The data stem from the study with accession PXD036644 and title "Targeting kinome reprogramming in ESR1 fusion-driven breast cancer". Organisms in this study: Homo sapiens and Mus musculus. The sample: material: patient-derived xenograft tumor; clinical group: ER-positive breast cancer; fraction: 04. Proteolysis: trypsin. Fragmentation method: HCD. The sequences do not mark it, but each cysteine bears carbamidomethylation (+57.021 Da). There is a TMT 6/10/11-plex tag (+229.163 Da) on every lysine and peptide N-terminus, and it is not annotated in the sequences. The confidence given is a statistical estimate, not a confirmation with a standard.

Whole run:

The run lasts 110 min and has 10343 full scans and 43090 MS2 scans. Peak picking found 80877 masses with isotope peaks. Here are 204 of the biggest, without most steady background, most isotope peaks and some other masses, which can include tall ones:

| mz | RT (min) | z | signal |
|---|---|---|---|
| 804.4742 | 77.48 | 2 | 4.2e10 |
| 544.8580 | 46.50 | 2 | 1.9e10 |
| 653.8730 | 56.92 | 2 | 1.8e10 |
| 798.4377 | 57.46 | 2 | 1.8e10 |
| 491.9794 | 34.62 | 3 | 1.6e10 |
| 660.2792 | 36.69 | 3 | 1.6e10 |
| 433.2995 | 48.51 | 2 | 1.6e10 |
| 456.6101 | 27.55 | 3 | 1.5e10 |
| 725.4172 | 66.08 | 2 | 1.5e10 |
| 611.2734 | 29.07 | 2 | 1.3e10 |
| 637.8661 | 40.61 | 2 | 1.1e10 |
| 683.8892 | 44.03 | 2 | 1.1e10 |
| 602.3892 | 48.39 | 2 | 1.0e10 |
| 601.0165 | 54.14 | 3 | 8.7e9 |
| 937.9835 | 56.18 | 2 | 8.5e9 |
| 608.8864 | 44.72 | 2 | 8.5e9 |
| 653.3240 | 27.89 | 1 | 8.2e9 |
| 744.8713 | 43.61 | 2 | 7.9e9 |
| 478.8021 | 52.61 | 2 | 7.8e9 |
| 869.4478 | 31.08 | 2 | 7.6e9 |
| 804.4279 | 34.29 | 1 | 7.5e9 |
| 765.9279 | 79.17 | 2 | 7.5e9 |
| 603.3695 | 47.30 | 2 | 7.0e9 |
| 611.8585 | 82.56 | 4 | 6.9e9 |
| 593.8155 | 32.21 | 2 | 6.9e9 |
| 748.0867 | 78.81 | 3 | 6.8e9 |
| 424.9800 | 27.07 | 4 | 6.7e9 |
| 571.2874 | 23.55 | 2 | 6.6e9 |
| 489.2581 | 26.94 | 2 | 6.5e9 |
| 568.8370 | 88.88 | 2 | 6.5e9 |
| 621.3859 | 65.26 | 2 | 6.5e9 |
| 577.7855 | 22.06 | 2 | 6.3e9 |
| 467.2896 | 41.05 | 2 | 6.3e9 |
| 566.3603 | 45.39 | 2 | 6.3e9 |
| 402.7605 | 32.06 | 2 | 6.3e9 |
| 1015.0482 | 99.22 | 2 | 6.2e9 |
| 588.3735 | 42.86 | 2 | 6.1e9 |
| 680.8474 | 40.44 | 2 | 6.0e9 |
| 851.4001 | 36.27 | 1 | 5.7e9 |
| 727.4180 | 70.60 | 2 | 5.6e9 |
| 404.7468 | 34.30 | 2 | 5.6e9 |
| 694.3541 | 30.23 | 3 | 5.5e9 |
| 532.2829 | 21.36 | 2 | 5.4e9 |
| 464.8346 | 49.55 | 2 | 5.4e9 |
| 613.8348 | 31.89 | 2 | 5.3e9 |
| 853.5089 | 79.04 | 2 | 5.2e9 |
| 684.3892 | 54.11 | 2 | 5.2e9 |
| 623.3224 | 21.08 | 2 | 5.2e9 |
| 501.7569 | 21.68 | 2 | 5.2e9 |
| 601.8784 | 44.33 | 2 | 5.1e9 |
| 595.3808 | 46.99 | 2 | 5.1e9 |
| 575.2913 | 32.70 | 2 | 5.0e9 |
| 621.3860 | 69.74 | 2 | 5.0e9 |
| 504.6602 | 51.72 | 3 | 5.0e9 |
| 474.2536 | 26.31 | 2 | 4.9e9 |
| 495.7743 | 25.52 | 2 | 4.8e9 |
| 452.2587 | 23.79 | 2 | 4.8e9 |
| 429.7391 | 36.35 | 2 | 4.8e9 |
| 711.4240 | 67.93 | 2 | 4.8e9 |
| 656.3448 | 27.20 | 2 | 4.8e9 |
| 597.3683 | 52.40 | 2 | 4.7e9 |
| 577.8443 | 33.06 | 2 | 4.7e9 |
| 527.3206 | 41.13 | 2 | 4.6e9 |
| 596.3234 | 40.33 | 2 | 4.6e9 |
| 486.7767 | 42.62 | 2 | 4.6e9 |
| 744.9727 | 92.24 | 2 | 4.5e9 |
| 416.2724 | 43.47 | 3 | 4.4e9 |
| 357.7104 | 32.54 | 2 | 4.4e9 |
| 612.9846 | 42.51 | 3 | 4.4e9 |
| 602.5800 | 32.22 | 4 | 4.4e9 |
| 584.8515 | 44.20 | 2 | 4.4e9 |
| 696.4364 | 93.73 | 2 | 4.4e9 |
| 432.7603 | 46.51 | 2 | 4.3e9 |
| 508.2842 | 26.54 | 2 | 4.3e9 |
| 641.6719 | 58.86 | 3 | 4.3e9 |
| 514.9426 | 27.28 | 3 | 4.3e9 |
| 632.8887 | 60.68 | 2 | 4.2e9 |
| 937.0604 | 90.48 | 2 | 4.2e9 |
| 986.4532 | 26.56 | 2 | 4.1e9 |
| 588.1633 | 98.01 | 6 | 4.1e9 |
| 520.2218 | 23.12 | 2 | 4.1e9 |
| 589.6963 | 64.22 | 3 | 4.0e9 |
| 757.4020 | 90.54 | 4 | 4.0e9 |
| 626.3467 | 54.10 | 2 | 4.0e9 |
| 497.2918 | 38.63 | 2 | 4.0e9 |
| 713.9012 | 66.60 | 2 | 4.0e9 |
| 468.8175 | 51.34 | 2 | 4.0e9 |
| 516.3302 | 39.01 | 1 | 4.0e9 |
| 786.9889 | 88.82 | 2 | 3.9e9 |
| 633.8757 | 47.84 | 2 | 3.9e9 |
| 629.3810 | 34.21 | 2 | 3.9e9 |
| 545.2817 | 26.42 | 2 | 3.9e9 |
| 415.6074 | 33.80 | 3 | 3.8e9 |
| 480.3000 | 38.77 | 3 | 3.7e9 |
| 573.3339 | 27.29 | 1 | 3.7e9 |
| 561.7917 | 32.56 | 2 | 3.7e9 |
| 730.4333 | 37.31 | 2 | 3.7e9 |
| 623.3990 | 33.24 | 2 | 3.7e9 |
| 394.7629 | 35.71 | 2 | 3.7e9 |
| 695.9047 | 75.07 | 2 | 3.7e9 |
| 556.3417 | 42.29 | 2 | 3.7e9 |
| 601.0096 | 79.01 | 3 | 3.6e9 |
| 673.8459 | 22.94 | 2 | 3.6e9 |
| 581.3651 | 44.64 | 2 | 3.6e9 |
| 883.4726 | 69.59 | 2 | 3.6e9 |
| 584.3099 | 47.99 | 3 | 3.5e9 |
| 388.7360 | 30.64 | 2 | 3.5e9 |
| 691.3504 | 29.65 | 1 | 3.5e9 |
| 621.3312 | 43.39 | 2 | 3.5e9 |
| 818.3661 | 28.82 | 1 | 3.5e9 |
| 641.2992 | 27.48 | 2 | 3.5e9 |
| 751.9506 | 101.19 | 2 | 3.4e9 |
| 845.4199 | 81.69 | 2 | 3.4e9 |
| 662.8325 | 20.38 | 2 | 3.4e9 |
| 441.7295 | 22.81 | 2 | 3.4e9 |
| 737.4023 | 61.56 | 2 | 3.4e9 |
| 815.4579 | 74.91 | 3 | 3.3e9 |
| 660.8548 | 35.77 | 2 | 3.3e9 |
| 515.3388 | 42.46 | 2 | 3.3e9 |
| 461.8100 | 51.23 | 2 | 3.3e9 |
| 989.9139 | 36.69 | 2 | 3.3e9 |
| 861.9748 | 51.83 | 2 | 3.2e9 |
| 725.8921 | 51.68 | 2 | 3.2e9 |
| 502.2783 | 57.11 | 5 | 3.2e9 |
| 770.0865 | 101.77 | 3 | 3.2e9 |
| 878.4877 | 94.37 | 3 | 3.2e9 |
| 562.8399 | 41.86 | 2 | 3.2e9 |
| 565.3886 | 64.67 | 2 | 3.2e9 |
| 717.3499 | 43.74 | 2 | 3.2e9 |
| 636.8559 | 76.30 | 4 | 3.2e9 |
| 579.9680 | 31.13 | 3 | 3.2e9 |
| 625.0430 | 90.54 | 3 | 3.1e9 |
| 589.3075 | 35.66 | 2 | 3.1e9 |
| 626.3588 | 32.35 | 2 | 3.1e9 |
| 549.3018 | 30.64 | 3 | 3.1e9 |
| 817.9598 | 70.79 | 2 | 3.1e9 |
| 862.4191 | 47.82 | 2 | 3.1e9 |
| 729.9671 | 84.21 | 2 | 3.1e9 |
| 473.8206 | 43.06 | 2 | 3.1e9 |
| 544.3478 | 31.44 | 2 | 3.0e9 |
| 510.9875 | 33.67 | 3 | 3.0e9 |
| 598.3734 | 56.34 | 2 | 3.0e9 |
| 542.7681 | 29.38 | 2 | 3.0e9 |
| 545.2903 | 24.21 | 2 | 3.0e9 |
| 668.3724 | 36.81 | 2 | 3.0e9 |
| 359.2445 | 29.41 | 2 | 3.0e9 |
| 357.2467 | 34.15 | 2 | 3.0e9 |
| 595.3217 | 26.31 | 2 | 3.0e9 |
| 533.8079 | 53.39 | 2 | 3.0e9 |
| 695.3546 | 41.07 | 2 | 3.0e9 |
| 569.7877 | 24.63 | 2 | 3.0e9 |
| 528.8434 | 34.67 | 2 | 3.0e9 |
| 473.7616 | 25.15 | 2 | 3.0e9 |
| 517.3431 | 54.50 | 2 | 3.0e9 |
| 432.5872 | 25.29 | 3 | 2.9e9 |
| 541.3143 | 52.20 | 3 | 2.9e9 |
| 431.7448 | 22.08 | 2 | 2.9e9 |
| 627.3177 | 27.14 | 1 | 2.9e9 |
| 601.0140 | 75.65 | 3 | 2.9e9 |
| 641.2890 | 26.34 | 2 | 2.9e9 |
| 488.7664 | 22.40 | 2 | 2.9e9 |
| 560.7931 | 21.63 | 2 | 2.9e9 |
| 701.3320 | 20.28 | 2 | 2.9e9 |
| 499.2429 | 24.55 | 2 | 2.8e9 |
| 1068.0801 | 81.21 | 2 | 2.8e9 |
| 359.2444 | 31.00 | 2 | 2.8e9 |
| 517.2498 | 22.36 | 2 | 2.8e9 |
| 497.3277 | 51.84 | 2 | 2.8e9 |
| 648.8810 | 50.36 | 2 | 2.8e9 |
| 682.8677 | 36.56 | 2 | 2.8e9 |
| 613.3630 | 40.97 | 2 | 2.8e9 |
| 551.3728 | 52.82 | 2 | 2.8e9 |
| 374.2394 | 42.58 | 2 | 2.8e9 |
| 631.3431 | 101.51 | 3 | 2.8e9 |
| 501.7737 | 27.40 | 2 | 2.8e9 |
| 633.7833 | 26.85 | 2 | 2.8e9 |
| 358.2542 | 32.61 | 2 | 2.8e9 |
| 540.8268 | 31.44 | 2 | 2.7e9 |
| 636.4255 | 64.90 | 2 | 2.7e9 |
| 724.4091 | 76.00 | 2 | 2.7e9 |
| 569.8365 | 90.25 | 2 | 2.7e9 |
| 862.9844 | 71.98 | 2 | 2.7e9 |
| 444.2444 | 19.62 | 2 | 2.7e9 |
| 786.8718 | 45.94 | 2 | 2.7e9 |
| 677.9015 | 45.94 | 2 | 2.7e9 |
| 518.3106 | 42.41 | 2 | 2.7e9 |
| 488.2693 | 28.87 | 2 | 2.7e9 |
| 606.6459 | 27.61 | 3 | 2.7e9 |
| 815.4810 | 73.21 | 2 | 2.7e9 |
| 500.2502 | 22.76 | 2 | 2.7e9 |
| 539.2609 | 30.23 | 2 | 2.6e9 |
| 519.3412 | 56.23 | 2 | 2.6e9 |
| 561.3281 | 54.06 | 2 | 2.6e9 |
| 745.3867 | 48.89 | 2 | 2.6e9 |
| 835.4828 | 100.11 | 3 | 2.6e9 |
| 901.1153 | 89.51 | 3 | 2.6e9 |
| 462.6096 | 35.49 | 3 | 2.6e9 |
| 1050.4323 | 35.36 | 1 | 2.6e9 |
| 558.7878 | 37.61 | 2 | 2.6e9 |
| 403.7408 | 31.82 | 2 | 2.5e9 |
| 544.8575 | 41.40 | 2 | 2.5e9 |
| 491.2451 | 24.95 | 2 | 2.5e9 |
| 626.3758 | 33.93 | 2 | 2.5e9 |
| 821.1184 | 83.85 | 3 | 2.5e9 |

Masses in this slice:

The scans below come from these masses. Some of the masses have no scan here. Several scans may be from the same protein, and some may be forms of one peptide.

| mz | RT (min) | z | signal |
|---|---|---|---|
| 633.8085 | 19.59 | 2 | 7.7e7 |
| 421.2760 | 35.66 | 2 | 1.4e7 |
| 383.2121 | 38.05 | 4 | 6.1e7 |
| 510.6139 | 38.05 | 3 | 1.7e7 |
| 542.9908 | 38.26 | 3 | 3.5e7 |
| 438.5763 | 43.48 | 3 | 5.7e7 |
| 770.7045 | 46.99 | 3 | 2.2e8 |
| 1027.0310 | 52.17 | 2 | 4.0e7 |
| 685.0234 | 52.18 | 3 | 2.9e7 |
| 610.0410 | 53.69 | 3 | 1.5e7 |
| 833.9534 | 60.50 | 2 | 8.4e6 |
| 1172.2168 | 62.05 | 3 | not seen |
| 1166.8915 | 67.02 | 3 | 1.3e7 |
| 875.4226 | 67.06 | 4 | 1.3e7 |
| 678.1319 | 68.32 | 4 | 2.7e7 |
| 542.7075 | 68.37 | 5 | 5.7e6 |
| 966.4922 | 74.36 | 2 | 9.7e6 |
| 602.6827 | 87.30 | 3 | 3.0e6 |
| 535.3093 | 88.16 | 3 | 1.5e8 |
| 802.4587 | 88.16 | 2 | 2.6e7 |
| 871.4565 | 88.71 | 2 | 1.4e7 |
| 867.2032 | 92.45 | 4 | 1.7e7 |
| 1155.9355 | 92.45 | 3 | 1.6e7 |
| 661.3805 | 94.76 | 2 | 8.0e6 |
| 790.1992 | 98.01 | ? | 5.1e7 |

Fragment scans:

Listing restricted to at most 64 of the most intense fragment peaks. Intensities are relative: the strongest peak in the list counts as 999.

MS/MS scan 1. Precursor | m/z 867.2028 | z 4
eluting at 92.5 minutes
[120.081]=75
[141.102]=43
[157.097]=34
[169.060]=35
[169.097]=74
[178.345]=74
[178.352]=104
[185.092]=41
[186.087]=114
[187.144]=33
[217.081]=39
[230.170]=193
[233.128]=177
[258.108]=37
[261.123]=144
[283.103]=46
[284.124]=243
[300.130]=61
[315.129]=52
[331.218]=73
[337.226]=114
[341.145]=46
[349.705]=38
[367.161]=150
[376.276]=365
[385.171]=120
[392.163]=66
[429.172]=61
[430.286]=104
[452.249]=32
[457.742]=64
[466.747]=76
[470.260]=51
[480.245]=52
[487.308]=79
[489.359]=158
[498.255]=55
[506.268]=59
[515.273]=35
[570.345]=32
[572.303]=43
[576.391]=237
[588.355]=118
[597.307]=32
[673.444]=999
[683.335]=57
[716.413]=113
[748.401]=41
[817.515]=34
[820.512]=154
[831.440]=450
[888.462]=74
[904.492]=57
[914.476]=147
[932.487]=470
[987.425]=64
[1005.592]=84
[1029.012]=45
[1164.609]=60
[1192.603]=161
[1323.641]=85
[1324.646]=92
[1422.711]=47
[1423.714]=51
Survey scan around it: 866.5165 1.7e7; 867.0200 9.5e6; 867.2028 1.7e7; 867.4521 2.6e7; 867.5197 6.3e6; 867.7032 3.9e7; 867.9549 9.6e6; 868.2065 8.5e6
Identified fragments: y1 +K (376.276), y2 +I (489.359), y3 +S (576.391), y4 +P (673.444), y4^2 (337.226), y5 +F (820.512), y7 +GQ (1005.592), b1 +T (331.218), b2 +V (430.286), b3 +G (487.308), b4 +T (588.355), b5 +Q (716.413), b6 +D (831.440), b7 +T (932.487), b9 +PY (1192.603), b10 +M (1323.641), b11 +V (1422.711), b4-18 (570.345), b7-18 (914.476), a7 (904.492), a9 (1164.609), internal PA-28 (141.102), internal VG (157.097), internal PA (169.097), internal PS (185.092), internal GQ (186.087), internal DT (217.081), internal PY-28 (233.128), internal QE (258.108), internal PY (261.123), internal PAD (284.124), internal NGQ (300.130), internal GQE (315.129), internal PADT (385.171), internal PYM (392.163), internal NGQE (429.172), internal PADTL (498.255), immonium F (120.081), intact tag (230.170), b10 13C (1324.646), b11 13C (1423.714)
Sequences that fit: {"TVGTQDTPYMVNGQEIPADTLGQFPSIK": "99%"}
Source protein: Golgin subfamily A member 3 (GOLGA3, Q08378, Homo sapiens)

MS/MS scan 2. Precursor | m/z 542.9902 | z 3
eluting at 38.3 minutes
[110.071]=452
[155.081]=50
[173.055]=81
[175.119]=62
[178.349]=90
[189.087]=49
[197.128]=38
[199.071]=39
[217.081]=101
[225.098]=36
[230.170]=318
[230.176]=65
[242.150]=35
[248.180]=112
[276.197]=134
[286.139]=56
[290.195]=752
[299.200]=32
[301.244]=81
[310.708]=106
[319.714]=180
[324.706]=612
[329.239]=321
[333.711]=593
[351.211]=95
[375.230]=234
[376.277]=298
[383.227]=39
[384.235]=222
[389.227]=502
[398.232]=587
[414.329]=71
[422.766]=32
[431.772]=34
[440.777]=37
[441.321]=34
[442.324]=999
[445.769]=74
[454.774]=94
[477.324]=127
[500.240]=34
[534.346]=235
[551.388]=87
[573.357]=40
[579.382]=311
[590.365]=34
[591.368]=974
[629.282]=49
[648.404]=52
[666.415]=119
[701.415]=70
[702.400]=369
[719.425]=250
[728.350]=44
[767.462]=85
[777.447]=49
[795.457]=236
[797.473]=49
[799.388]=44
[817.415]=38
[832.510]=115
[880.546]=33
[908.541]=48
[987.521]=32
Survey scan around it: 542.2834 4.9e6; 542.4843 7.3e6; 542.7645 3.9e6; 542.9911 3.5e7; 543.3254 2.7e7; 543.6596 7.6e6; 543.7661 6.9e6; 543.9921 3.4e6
Identified fragments: y1 +K (376.277), y2 +T (477.324), y3 +G (534.346), y4 +G (591.368), y5 +Q (719.425), y6 +L (832.510), b1 +V (329.239), b2 +I (442.324), b3 +H (579.382), b3^2 (290.195), b4 +S (666.415), b4^2 (333.711), b5 +E (795.457), b5^2 (398.232), b6 +L (908.541), b6^2 (454.774), y4-18 (573.357), y5-18 (701.415), y5-17 (702.400), y5-18^2 (351.211), b4-18 (648.404), b4-18^2 (324.706), b5-18 (777.447), b5-18^2 (389.227), b6-18^2 (445.769), a1 (301.244), a2 (414.329), a3 (551.388), a5 (767.462), a6 (880.546), internal SE-28 (189.087), internal SE-18 (199.071), internal SE (217.081), internal HS (225.098), internal LQ (242.150), immonium H (110.071), intact tag (230.170)
Sequences that fit: {"VIHSELQGGTK": "99%"}
Source protein: CD109 antigen (Cd109, Q8R422, Mus musculus)

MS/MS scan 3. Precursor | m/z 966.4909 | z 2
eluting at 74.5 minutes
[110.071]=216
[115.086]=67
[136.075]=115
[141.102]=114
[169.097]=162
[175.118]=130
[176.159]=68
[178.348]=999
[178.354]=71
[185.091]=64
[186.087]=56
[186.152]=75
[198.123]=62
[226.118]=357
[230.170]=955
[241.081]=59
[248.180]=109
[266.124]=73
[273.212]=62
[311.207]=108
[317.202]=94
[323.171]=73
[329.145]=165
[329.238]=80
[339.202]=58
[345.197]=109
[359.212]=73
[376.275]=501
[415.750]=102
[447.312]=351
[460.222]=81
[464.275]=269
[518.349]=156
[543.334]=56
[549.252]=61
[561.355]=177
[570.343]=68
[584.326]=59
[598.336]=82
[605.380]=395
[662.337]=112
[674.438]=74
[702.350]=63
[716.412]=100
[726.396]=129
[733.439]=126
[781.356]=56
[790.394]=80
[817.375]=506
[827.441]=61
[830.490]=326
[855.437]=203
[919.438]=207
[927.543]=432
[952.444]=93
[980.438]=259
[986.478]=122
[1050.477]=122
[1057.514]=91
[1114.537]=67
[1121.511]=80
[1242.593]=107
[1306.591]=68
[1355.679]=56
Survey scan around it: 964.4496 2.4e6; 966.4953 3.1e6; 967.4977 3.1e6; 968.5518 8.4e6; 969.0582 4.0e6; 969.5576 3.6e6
Identified fragments: -
Sequences that fit: no reliable match

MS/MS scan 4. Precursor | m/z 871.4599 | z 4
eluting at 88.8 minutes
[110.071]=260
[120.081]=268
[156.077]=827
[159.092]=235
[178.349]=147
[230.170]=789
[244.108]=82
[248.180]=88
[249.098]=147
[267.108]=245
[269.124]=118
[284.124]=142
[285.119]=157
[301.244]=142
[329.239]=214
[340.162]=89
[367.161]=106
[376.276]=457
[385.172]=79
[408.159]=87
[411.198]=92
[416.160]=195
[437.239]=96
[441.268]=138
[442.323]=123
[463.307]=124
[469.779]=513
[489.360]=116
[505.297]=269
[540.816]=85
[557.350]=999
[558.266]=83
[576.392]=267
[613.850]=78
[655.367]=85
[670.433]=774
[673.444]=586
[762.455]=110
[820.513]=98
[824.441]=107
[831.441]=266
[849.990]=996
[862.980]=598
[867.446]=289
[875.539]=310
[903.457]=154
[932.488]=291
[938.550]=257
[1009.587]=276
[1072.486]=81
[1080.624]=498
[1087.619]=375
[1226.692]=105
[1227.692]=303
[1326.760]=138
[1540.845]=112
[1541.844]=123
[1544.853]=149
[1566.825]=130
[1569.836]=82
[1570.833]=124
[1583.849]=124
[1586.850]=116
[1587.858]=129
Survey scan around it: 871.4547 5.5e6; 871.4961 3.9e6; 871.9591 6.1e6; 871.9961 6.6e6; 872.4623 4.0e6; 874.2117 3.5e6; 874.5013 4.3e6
Identified fragments: y1 +K (376.276), y2 +I (489.360), y3 +S (576.392), y4 +P (673.444), y5 +F (820.513), b6 (831.441), b7 +T (932.488), immonium F (120.081), intact tag (230.170)
Sequences that fit: {"TVGTQDTPYM(+15.99)VNGQEIPADTLGQFPSIK selected as M+1": "45%", "TVGTQDTPYM(+15.99)VN(+0.98)GQEIPADTLGQFPSIK": "15%", "TVGTQDTP(+15.99)YMVNGQEIPADTLGQFPSIK selected as M+1": "15%", "TVGTQDTPYMVNGQEIP(+15.99)ADTLGQFPSIK selected as M+1": "10%"}
Source protein: Golgin subfamily A member 3 (GOLGA3, Q08378, Homo sapiens)

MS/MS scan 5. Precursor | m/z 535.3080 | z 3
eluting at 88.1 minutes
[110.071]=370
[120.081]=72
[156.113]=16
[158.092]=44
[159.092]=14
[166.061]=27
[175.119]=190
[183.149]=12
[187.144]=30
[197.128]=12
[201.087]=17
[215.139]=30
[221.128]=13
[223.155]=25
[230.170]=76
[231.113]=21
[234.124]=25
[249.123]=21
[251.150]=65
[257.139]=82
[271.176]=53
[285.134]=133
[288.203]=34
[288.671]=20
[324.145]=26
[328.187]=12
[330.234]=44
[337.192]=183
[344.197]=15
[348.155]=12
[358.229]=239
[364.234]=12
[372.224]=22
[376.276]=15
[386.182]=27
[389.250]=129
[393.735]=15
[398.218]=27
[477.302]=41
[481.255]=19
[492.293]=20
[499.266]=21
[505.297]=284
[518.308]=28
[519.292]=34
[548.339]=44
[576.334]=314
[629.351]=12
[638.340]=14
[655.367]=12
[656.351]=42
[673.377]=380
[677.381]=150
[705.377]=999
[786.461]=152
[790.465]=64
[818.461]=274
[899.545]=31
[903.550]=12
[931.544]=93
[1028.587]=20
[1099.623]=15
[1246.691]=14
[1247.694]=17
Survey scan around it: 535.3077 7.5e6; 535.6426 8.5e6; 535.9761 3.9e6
Identified fragments: y1 +R (175.119), y2 +L (288.203), y3 +T (389.250), y5 +HF (673.377), y5^2 (337.192), y6 +L (786.461), y6^2 (393.735), y7 +I (899.545), y8 +E (1028.587), y9 +A (1099.623), y10 +F (1246.691), b1 +Q (358.229), b2 +F (505.297), b3 +A (576.334), b4 +E (705.377), b5 +I (818.461), b6 +L (931.544), y1-17 (158.092), y2-17 (271.176), y3-17 (372.224), y4-18 (518.308), y4-17 (519.292), y5-18 (655.367), y5-17 (656.351), y5-18^2 (328.187), a1 (330.234), a2 (477.302), a3 (548.339), a4 (677.381), a5 (790.465), a6 (903.550), internal TL-28 (187.144), internal TL-18 (197.128), internal AE (201.087), internal TL (215.139), internal FT-28 (221.128), internal LH-28 (223.155), internal FT-18 (231.113), internal FT (249.123), internal LH (251.150), internal HF-28 (257.139), internal HF (285.134), internal FAE (348.155), internal ILH (364.234), internal HFT (386.182), internal LHF (398.218), internal LHFT (499.266), immonium H (110.071), immonium F (120.081), intact tag (230.170), y10 13C (1247.694)
Sequences that fit: {"QFAEILHFTLR": "99%"}
Source protein: CYFIP-related Rac1 interactor B (CYRIB, Q9NUQ9, Homo sapiens)

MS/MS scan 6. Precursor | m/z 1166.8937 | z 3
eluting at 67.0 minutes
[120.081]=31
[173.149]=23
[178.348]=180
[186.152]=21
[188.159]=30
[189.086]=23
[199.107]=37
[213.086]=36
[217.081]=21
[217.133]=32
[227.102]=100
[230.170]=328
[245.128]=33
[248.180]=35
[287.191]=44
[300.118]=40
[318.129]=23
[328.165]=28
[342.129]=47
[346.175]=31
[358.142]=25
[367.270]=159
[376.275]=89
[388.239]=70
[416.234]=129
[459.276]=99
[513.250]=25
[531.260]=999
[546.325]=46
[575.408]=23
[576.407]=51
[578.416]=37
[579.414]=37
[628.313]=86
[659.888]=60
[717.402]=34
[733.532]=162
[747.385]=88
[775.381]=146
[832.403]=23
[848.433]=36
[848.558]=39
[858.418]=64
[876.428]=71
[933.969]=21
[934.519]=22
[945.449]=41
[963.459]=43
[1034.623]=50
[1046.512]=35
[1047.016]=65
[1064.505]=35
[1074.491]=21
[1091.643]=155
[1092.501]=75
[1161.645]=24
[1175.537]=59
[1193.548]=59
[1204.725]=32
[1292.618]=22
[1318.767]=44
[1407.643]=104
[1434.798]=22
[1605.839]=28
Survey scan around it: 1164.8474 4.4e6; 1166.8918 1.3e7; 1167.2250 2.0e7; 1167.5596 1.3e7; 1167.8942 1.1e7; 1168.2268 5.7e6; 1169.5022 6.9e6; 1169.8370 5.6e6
Identified fragments: y1 +K (376.275), y2 +K (733.532), y2^2 (367.270), y3 +D (848.558), y5 +GE (1034.623), y6 +G (1091.643), y6^2 (546.325), y7 +L (1204.725), y8 +N (1318.767), y8^2 (659.888), y9^2 +D (717.402), y11 +GD (1605.839), y15^2 (1046.512), b1 +G (287.191), b2 +E (416.234), b3 +D (531.260), b4 +P (628.313), b5 +F (775.381), b6 +T (876.428), b7 +S (963.459), b8 +E (1092.501), b9 +T (1193.548), b10 +V (1292.618), b11 +D (1407.643), b3-18 (513.250), b6-18 (858.418), b7-18 (945.449), b8-18 (1074.491), b9-18 (1175.537), a2 (388.239), a5 (747.385), a6 (848.433), a8 (1064.505), internal TS (189.086), internal PE-28 (199.107), internal DP (213.086), internal SE (217.081), internal PF-28 (217.133), internal PE (227.102), internal PF (245.128), internal TSE-18 (300.118), internal TSE (318.129), internal PFT-18 (328.165), internal EDP (342.129), internal PFT (346.175), internal PEM (358.142), immonium F (120.081), intact tag (230.170), y15^2 13C (1047.016)
Sequences that fit: {"GEDPFTSETVDPEMEGDDNLGGEDKK": "99%"}
Source protein: A-kinase anchor protein 8 (AKAP8, O43823, Homo sapiens)

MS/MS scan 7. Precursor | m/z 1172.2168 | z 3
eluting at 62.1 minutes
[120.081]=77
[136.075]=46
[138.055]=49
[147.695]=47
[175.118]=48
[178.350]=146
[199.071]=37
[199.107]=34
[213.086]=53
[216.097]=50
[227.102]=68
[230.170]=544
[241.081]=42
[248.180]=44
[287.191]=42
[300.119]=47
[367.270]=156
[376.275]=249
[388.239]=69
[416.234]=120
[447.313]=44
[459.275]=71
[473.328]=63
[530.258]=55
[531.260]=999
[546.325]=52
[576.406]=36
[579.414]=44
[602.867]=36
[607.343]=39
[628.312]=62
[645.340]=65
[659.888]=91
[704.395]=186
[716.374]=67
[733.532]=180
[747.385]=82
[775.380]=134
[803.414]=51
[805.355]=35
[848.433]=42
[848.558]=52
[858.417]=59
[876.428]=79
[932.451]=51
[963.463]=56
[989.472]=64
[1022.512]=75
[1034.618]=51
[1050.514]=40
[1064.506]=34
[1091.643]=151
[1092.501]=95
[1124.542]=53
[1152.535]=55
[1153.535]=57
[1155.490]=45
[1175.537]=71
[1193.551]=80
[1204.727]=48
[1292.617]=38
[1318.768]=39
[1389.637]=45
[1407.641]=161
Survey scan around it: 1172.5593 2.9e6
Compared with scan 6, the neutral mass is about 15.97 Da heavier. The peaks in common include that scan's y2^2, y3, y5, y6, y6^2, y7, y8 and y8^2.
Identified fragments: y1 +K (376.275), y2 +K (733.532), y2^2 (367.270), y3 +D (848.558), y5 +GE (1034.618), y6 +G (1091.643), y6^2 (546.325), y7 +L (1204.727), y7^2 (602.867), y8 +N (1318.768), y8^2 (659.888), b1 +G (287.191), b2 +E (416.234), b3 +D (531.260), b4 +P (628.312), b5 +F (775.380), b6 +T (876.428), b7 +S (963.463), b8 +E (1092.501), b9 +T (1193.551), b10 +V (1292.617), b11 +D (1407.641), y13-18^2 (932.451), b6-18 (858.417), b9-18 (1175.537), b11-18 (1389.637), a2 (388.239), a5 (747.385), a6 (848.433), a8 (1064.506), internal PE-28 (199.107), internal DP (213.086), internal PE (227.102), immonium F (120.081), intact tag (230.170)
Sequences that fit: {"GEDPFTSETVDPEM(+15.99)EGDDNLGGEDKK": "90%"}
Source protein: A-kinase anchor protein 8 (AKAP8, O43823, Homo sapiens)
Looks chimeric with: EGTQASEGYFSQSQEEEFAQSEEPCAK, 3+, precursor 1171.20. Ions: y2 (447.313), y3 (607.343), b4 (645.340), y4 (704.395), b5 (716.374), b8 (989.472), b9 (1152.535)

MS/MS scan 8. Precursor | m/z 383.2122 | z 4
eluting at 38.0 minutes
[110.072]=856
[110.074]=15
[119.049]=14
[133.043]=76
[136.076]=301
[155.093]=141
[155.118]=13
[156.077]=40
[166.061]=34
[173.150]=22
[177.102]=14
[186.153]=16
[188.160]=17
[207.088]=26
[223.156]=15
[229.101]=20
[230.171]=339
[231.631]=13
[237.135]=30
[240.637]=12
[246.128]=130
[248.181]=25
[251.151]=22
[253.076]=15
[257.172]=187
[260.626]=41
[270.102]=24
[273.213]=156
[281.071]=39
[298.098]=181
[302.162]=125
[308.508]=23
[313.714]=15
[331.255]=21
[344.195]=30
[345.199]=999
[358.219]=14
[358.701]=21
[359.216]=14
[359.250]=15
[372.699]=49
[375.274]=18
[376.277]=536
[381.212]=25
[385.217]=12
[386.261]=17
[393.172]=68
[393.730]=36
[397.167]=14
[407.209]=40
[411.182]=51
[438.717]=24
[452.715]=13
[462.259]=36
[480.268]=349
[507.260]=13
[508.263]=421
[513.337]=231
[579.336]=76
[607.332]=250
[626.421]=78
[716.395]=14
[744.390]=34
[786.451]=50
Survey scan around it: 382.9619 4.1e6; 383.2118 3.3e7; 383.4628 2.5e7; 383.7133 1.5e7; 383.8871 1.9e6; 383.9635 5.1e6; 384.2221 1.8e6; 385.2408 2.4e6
Identified fragments: y1 +K (376.277), y2 +H (513.337), y2^2 (257.172), y3 +L (626.421), y3^2 (313.714), y4 +C (786.451), y4^2 (393.730), y5^2 +H (462.259), y5^3 (308.508), y5^4 (231.631), b1 +D (345.199), b2 +Y (508.263), b3 +V (607.332), b4 +H (744.390), b4^2 (372.699), b5^2 +C (452.715), y1-17 (359.250), y4-17^2 (385.217), a2 (480.268), a3 (579.336), a4 (716.395), internal LH-28 (223.156), internal VH (237.135), internal LH (251.151), internal HC-28 (270.102), internal HC (298.098), internal VHC (397.167), internal HCL (411.182), immonium H (110.072), immonium C(cam) (133.043), immonium Y (136.076), intact tag (230.171)
Sequences that fit: {"DYVHCLHK": "99%"}
Source protein: Integrator complex subunit 1 (INTS1, Q8N201, Homo sapiens)

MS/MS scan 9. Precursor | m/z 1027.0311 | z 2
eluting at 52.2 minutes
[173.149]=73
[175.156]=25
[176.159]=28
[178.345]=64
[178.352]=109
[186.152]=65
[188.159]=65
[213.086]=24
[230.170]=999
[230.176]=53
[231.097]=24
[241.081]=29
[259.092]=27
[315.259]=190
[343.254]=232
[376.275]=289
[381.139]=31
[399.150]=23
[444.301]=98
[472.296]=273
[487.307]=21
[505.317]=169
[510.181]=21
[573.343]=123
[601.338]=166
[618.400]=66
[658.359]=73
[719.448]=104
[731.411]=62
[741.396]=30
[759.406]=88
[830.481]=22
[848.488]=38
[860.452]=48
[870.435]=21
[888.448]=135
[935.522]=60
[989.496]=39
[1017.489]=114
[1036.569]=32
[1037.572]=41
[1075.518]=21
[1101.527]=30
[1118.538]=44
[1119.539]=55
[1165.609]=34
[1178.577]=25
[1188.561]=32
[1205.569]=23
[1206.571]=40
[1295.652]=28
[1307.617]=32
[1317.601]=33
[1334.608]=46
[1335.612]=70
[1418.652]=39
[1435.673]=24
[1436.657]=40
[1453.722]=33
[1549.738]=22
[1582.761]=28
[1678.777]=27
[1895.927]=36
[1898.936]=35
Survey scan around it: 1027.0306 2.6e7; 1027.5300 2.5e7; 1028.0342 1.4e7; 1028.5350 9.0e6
Identified fragments: y1 +K (376.275), y2 +E (505.317), y3 +L (618.400), y4 +T (719.448), y5 +E (848.488), y6 +S (935.522), y7 +T (1036.569), y8 +E (1165.609), b1 +L (343.254), b2 +E (472.296), b3 +E (601.338), b4 +G (658.359), b5 +T (759.406), b6 +E (888.448), b7 +E (1017.489), b8 +T (1118.538), b9 +S (1205.569), b10 +E (1334.608), y2-18 (487.307), y5-18 (830.481), b5-18 (741.396), b6-18 (870.435), a1 (315.259), a2 (444.301), a3 (573.343), a5 (731.411), a6 (860.452), a7 (989.496), internal TE-18 (213.086), internal TE (231.097), internal EE-18 (241.081), internal EE (259.092), intact tag (230.170), y7 13C (1037.572), b8 13C (1119.539), b10 13C (1335.612)
Sequences that fit: {"LEEGTEETSETLEK": "99%"}
Source protein: Golgin subfamily A member 3 (GOLGA3, Q08378, Homo sapiens)

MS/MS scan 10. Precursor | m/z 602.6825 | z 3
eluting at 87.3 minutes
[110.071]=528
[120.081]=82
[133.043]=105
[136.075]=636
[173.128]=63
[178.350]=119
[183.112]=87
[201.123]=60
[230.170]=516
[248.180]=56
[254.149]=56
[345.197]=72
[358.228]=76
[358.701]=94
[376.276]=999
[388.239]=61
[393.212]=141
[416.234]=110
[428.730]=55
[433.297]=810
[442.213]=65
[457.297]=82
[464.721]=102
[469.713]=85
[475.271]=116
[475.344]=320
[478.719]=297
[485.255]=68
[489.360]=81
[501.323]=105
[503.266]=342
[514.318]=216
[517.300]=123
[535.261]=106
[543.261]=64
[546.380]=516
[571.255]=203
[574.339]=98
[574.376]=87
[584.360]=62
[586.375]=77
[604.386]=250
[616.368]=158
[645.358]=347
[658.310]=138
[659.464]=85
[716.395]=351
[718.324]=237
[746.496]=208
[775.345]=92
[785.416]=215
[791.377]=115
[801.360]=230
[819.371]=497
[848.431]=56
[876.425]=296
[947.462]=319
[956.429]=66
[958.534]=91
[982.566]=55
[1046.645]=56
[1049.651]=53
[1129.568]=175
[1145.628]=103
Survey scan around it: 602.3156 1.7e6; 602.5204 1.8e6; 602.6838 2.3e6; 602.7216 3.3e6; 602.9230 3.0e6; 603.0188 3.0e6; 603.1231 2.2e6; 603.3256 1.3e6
Identified fragments: y1 +K (376.276), y2 +G (433.297), y3 +L (546.380), y4 +I (659.464), y5 +S (746.496), b1 +Q (358.228), b2 +V (457.297), b3 +G (514.318), b4 +M (645.358), b5 +A (716.395), b6 +C (876.425), b7 +A (947.462), b9-18 (1129.568), a6 (848.431), immonium C(cam) (133.043), intact tag (230.170)
Sequences that fit: {"QVGMACAISILGK": "99%"}
Source protein: L-lactate dehydrogenase B chain (LDHB, P07195, Homo sapiens)

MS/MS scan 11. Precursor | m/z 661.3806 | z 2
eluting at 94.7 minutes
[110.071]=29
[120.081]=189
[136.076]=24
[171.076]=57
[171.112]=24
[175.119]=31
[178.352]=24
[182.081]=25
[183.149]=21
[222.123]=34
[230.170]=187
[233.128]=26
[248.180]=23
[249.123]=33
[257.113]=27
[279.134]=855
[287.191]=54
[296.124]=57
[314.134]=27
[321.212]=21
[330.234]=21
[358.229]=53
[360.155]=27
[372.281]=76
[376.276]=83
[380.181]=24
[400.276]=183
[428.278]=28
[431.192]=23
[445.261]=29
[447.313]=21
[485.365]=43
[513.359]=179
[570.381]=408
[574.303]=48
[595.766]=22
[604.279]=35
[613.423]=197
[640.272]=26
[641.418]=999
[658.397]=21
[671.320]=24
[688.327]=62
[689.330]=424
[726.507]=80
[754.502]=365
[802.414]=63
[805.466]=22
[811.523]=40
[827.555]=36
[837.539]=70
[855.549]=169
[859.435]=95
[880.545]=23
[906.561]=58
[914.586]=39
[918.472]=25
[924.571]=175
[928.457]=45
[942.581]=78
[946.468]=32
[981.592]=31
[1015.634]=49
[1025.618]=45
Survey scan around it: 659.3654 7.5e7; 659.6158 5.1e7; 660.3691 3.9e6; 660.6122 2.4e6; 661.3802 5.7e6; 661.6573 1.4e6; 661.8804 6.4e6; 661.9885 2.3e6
Identified fragments: y1 +Y (182.081), y2 +P (279.134), y3 +T (380.181), b1 +G (287.191), b2 +L (400.276), b3 +L (513.359), b4 +G (570.381), b5 +A (641.418), b6 +L (754.502), b7 +T (855.549), b8 +S (942.581), b7-18 (837.539), b8-18 (924.571), b9-18 (1025.618), a2 (372.281), a3 (485.365), a5 (613.423), a6 (726.507), a7 (827.555), a8 (914.586), internal LG (171.112), immonium Y (136.076), intact tag (230.170)
Sequences that fit: {"GLLGALTSTPY": "99%"}
Source protein: CYFIP-related Rac1 interactor B (CYRIB, Q9NUQ9, Homo sapiens)

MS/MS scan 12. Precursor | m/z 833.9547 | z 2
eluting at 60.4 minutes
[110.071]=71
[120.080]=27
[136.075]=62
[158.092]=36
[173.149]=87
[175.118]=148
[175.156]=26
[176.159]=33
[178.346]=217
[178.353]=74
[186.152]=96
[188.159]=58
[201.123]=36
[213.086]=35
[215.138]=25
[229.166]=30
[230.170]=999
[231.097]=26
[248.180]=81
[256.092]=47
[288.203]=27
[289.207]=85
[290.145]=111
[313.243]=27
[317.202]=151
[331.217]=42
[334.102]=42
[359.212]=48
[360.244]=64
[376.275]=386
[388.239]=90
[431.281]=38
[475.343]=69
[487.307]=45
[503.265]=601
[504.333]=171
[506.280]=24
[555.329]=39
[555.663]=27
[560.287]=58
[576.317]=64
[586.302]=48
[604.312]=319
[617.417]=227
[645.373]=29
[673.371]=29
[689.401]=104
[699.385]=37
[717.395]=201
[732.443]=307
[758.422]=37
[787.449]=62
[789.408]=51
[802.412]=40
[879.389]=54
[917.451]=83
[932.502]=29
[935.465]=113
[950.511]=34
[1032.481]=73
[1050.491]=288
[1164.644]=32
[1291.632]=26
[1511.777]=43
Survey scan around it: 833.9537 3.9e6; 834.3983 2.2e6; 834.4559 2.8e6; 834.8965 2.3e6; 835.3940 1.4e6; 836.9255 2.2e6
Identified fragments: y1 +K (376.275), y2 +Q (504.333), y3 +I (617.417), y4 +D (732.443), y5 +W(+31.99) (950.511), y7 +TL (1164.644), b1 +S (317.202), b2 +A (388.239), b3 +D (503.265), b4 +T (604.312), b5 +L (717.395), b6 +W(+31.99) (935.465), b7 +D (1050.491), b9 +IQ (1291.632), y2-17 (487.307), y5-18 (932.502), b4-18 (586.302), b5-18 (699.385), b6-18 (917.451), b7-18 (1032.481), a1 (289.207), a2 (360.244), a4 (576.317), a5 (689.401), internal TL (215.138), internal W(+31.99)D (334.102), intact tag (230.170)
Sequences that fit: {"SADTLW(+31.99)DIQK": "90%"}
Source protein: L-lactate dehydrogenase B chain (LDHB, P07195, Homo sapiens)

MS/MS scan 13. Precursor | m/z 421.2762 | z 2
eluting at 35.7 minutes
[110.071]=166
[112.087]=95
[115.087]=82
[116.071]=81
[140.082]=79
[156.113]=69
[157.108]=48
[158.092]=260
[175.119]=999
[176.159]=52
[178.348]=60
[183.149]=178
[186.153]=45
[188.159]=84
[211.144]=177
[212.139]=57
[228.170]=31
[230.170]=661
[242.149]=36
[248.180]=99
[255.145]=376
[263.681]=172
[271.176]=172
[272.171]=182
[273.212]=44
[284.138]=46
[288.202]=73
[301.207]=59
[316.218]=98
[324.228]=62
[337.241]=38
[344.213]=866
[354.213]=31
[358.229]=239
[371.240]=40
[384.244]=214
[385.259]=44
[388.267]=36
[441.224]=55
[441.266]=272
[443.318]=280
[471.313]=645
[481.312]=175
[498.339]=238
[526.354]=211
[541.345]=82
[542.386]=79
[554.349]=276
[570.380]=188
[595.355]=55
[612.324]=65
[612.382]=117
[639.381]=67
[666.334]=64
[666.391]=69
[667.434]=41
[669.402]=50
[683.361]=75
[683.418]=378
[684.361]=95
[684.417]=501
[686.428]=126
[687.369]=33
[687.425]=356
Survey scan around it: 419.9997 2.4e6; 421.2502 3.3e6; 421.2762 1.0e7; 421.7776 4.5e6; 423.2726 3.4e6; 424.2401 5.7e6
Identified fragments: -
Sequences that fit: unknown

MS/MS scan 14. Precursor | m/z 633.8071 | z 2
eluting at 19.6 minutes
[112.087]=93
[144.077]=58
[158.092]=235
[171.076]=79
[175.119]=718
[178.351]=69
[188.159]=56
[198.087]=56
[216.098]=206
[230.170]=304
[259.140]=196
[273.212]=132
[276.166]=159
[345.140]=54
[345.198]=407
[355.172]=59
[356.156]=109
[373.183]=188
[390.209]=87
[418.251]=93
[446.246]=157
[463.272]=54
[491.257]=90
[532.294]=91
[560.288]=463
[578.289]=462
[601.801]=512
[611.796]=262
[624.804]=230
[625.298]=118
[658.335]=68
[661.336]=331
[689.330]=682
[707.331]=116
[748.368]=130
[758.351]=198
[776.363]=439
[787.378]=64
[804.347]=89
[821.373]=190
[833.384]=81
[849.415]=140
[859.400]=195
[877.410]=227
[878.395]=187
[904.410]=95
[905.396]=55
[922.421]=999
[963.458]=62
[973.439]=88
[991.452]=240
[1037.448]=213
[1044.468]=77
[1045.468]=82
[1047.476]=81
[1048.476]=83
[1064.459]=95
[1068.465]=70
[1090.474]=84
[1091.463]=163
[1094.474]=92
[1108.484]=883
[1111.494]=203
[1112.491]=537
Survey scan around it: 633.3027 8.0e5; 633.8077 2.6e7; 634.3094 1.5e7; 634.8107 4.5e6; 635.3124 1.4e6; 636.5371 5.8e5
Identified fragments: y1 +R (175.119), y2 +T (276.166), y3 +N (390.209), y4 +T (491.257), y5 +S (578.289), y6 +E (707.331), y7 +N (821.373), y8 +T (922.421), b1 +D (345.198), b2 +T (446.246), b3 +N (560.288), b4 +E (689.330), b5 +S (776.363), b6 +T (877.410), b7 +N (991.452), y1-17 (158.092), y2-17 (259.140), y3-17 (373.183), y7-17 (804.347), y8-18 (904.410), y8-17 (905.396), b5-18 (758.351), b6-18 (859.400), b7-18 (973.439), a2 (418.251), a3 (532.294), a4 (661.336), a5 (748.368), a6 (849.415), a7 (963.458), precursor-18^2 (624.804), precursor-17^2 (625.298), internal TN-18 (198.087), internal TN (216.098), internal TNE (345.140), immonium R-17 (112.087), intact tag (230.170)
Sequences that fit: {"DTNESTNTR": "99%"}
Source protein: Transmembrane emp24 domain-containing protein 10 (TMED10, P49755, Homo sapiens)

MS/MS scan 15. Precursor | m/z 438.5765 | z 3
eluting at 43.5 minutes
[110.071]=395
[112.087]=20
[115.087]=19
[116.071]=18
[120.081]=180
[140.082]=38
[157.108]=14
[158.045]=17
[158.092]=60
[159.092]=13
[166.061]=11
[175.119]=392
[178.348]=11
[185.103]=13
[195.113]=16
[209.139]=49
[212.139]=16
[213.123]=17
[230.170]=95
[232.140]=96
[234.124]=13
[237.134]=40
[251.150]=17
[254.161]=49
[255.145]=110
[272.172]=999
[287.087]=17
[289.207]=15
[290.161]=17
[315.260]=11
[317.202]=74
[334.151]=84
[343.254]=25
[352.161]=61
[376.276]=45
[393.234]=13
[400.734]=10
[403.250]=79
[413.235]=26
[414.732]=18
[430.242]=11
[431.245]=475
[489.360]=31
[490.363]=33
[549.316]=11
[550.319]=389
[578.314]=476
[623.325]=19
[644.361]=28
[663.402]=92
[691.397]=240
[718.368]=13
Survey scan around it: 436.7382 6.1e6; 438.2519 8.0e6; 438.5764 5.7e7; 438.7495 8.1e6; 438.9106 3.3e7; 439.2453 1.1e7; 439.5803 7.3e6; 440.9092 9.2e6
Identified fragments: y1 +R (175.119), y2 +P (272.172), y5 +HVD (623.325), b1 +S (317.202), b2 +N (431.245), b3 +F (578.314), b4 +L (691.397), b5^2 +H (414.732), y1-18 (157.108), y1-17 (158.092), y2-18 (254.161), y2-17 (255.145), b2-18 (413.235), a1 (289.207), a2 (403.250), a3 (550.319), a4 (663.402), internal HV-28 (209.139), internal HV (237.134), internal LH (251.150), internal HVD (352.161), immonium H (110.071), immonium R-17 (112.087), immonium F (120.081), intact tag (230.170)
Sequences that fit: {"SNFLHVDPR": "99%"}
Source protein: Lamina-associated polypeptide 2, isoforms beta/gamma (TMPO, P42167, Homo sapiens)

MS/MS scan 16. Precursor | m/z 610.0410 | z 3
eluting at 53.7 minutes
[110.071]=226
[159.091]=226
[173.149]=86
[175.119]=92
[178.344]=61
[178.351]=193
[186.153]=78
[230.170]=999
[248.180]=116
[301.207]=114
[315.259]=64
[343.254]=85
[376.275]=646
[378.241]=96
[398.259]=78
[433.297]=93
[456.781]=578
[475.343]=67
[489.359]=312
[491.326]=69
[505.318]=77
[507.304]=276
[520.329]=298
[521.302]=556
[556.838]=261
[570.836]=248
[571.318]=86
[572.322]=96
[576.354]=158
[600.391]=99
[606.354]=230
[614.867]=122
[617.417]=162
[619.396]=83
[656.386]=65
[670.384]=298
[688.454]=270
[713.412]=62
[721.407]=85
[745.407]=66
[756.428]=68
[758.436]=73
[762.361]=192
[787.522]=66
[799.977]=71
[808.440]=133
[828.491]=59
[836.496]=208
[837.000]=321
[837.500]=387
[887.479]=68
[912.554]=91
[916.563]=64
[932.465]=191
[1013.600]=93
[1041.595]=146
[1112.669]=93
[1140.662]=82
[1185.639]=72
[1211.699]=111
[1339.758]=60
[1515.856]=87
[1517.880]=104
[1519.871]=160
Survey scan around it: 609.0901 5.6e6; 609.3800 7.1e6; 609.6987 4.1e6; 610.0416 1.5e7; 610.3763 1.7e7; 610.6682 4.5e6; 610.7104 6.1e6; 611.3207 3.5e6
Identified fragments: y1 +K (376.275), y2 +L (489.359), y3 +Q (617.417), y4 +A (688.454), y5 +V (787.522), y6 +E (916.563), b1 +L (343.254), b4 +KDD(-18.01) (912.554), b4^2 (456.781), b5 +E (1041.595), b5^2 (521.302), b6 +V (1140.662), b6^2 (570.836), b7 +A (1211.699), b7^2 (606.354), b8 +Q (1339.758), b8^2 (670.384), y3-17 (600.391), a1 (315.259), a5 (1013.600), a6 (1112.669), intact tag (230.170)
Sequences that fit: {"LKDD(-18.01)EVAQLK": "45%", "LKD(-18.01)DEVAQLK": "45%"}
The fragments leave the site open.
Source protein: L-lactate dehydrogenase B chain (LDHB, P07195, Homo sapiens)

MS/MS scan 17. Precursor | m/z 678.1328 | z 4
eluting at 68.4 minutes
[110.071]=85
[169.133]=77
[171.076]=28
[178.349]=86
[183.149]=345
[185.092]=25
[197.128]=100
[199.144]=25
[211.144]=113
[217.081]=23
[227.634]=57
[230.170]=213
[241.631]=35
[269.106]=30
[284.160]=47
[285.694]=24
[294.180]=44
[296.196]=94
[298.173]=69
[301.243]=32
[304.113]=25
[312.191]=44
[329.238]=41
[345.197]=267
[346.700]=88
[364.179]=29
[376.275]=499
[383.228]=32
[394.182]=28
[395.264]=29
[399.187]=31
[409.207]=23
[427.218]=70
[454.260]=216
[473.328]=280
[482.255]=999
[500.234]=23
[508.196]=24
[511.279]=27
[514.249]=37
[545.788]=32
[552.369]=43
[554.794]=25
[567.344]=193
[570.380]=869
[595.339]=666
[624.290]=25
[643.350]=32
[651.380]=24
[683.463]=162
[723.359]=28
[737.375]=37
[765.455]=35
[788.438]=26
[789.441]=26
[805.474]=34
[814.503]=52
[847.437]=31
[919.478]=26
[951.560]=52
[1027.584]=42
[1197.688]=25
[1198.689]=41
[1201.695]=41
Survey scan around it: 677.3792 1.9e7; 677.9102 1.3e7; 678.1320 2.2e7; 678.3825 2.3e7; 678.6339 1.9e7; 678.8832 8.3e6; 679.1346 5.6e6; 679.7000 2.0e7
Identified fragments: y1 +K (376.275), y2 +P (473.328), y3 +P (570.380), y3^2 (285.694), y4 +L (683.463), y5 +M (814.503), y6 +H (951.560), b1 +D (345.197), b2 +H (482.255), b2^2 (241.631), b3 +I (595.339), b3^2 (298.173), b4^2 +P (346.700), b5 +I (805.474), b7^2 +TD (511.279), b8^2 +S (554.794), y3-18 (552.369), b8-18^2 (545.788), a2 (454.260), a3 (567.344), internal PV-28 (169.133), internal IP-28 (183.149), internal SP (185.092), internal PV (197.128), internal VV (199.144), internal IP (211.144), internal TD (217.081), internal HM (269.106), internal SPV (284.160), internal PIT-18 (294.180), internal PVV (296.196), internal TDS (304.113), internal PIT (312.191), internal SPVV (383.228), internal QQH (394.182), internal PVVV (395.264), internal DSPV (399.187), internal PITD (427.218), internal PITDS (514.249), internal PVVVQQ (651.380), immonium H (110.071), intact tag (230.170)
Sequences that fit: {"DHIPITDSPVVVQQHMLPPK": "99%"}
Source protein: Nuclear pore complex protein Nup155 (NUP155, O75694, Homo sapiens)

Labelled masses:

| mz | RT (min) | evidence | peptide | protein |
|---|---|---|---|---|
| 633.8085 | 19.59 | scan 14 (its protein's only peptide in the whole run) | DTNESTNTR | TMED10 (rests on one peptide) |
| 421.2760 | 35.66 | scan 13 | unlabelled | - |
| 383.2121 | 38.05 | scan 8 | DYVHCLHK | INTS1 |
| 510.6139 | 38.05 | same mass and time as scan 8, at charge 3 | DYVHCLHK | INTS1 |
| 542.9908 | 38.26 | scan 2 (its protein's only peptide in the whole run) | VIHSELQGGTK | Cd109 (rests on one peptide) |
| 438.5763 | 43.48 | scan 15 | SNFLHVDPR | TMPO |
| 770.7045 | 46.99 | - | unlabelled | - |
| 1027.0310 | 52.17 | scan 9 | LEEGTEETSETLEK | GOLGA3 |
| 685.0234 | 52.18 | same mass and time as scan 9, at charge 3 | LEEGTEETSETLEK | GOLGA3 |
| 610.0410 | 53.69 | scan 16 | LKDD(-18.01)EVAQLK (site uncertain) | LDHB |
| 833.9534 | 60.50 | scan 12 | SADTLW(+31.99)DIQK | LDHB |
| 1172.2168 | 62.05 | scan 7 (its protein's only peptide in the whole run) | GEDPFTSETVDPEM(+15.99)EGDDNLGGEDKK | AKAP8 (rests on one peptide) |
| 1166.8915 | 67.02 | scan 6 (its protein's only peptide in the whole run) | GEDPFTSETVDPEMEGDDNLGGEDKK | AKAP8 (rests on one peptide) |
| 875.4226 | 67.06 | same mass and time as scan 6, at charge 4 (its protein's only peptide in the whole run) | GEDPFTSETVDPEMEGDDNLGGEDKK | AKAP8 (rests on one peptide) |
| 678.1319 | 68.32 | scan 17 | DHIPITDSPVVVQQHMLPPK | NUP155 |
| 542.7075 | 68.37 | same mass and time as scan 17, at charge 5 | DHIPITDSPVVVQQHMLPPK | NUP155 |
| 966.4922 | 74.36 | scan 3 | unlabelled | - |
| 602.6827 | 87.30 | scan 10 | QVGMACAISILGK | LDHB |
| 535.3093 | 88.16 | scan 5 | QFAEILHFTLR | CYRIB |
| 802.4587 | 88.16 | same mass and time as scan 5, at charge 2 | QFAEILHFTLR | CYRIB |
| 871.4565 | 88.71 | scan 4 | TVGTQDTPYM(+15.99)VNGQEIPADTLGQFPSIK selected as M+1 (modification uncertain) | GOLGA3 |
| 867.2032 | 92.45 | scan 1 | TVGTQDTPYMVNGQEIPADTLGQFPSIK | GOLGA3 |
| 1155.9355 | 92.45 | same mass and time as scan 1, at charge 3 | TVGTQDTPYMVNGQEIPADTLGQFPSIK | GOLGA3 |
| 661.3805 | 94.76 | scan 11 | GLLGALTSTPY | CYRIB |
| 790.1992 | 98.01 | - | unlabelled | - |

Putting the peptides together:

- Scans 1, 4 and 9: 2 peptides of Golgin subfamily A member 3 (GOLGA3, Q08378, Homo sapiens). These scans cover residues 335-362 and 799-812 of its 1498 residues.
- Scans 5 and 11: 2 peptides of CYFIP-related Rac1 interactor B (CYRIB, Q9NUQ9, Homo sapiens). These scans cover residues 106-116 and 131-141 of its 324 residues.
- Scans 10, 12 and 16: 3 peptides of L-lactate dehydrogenase B chain (LDHB, P07195, Homo sapiens). These scans cover residues 31-43, 309-318 and 320-329 of its 334 residues.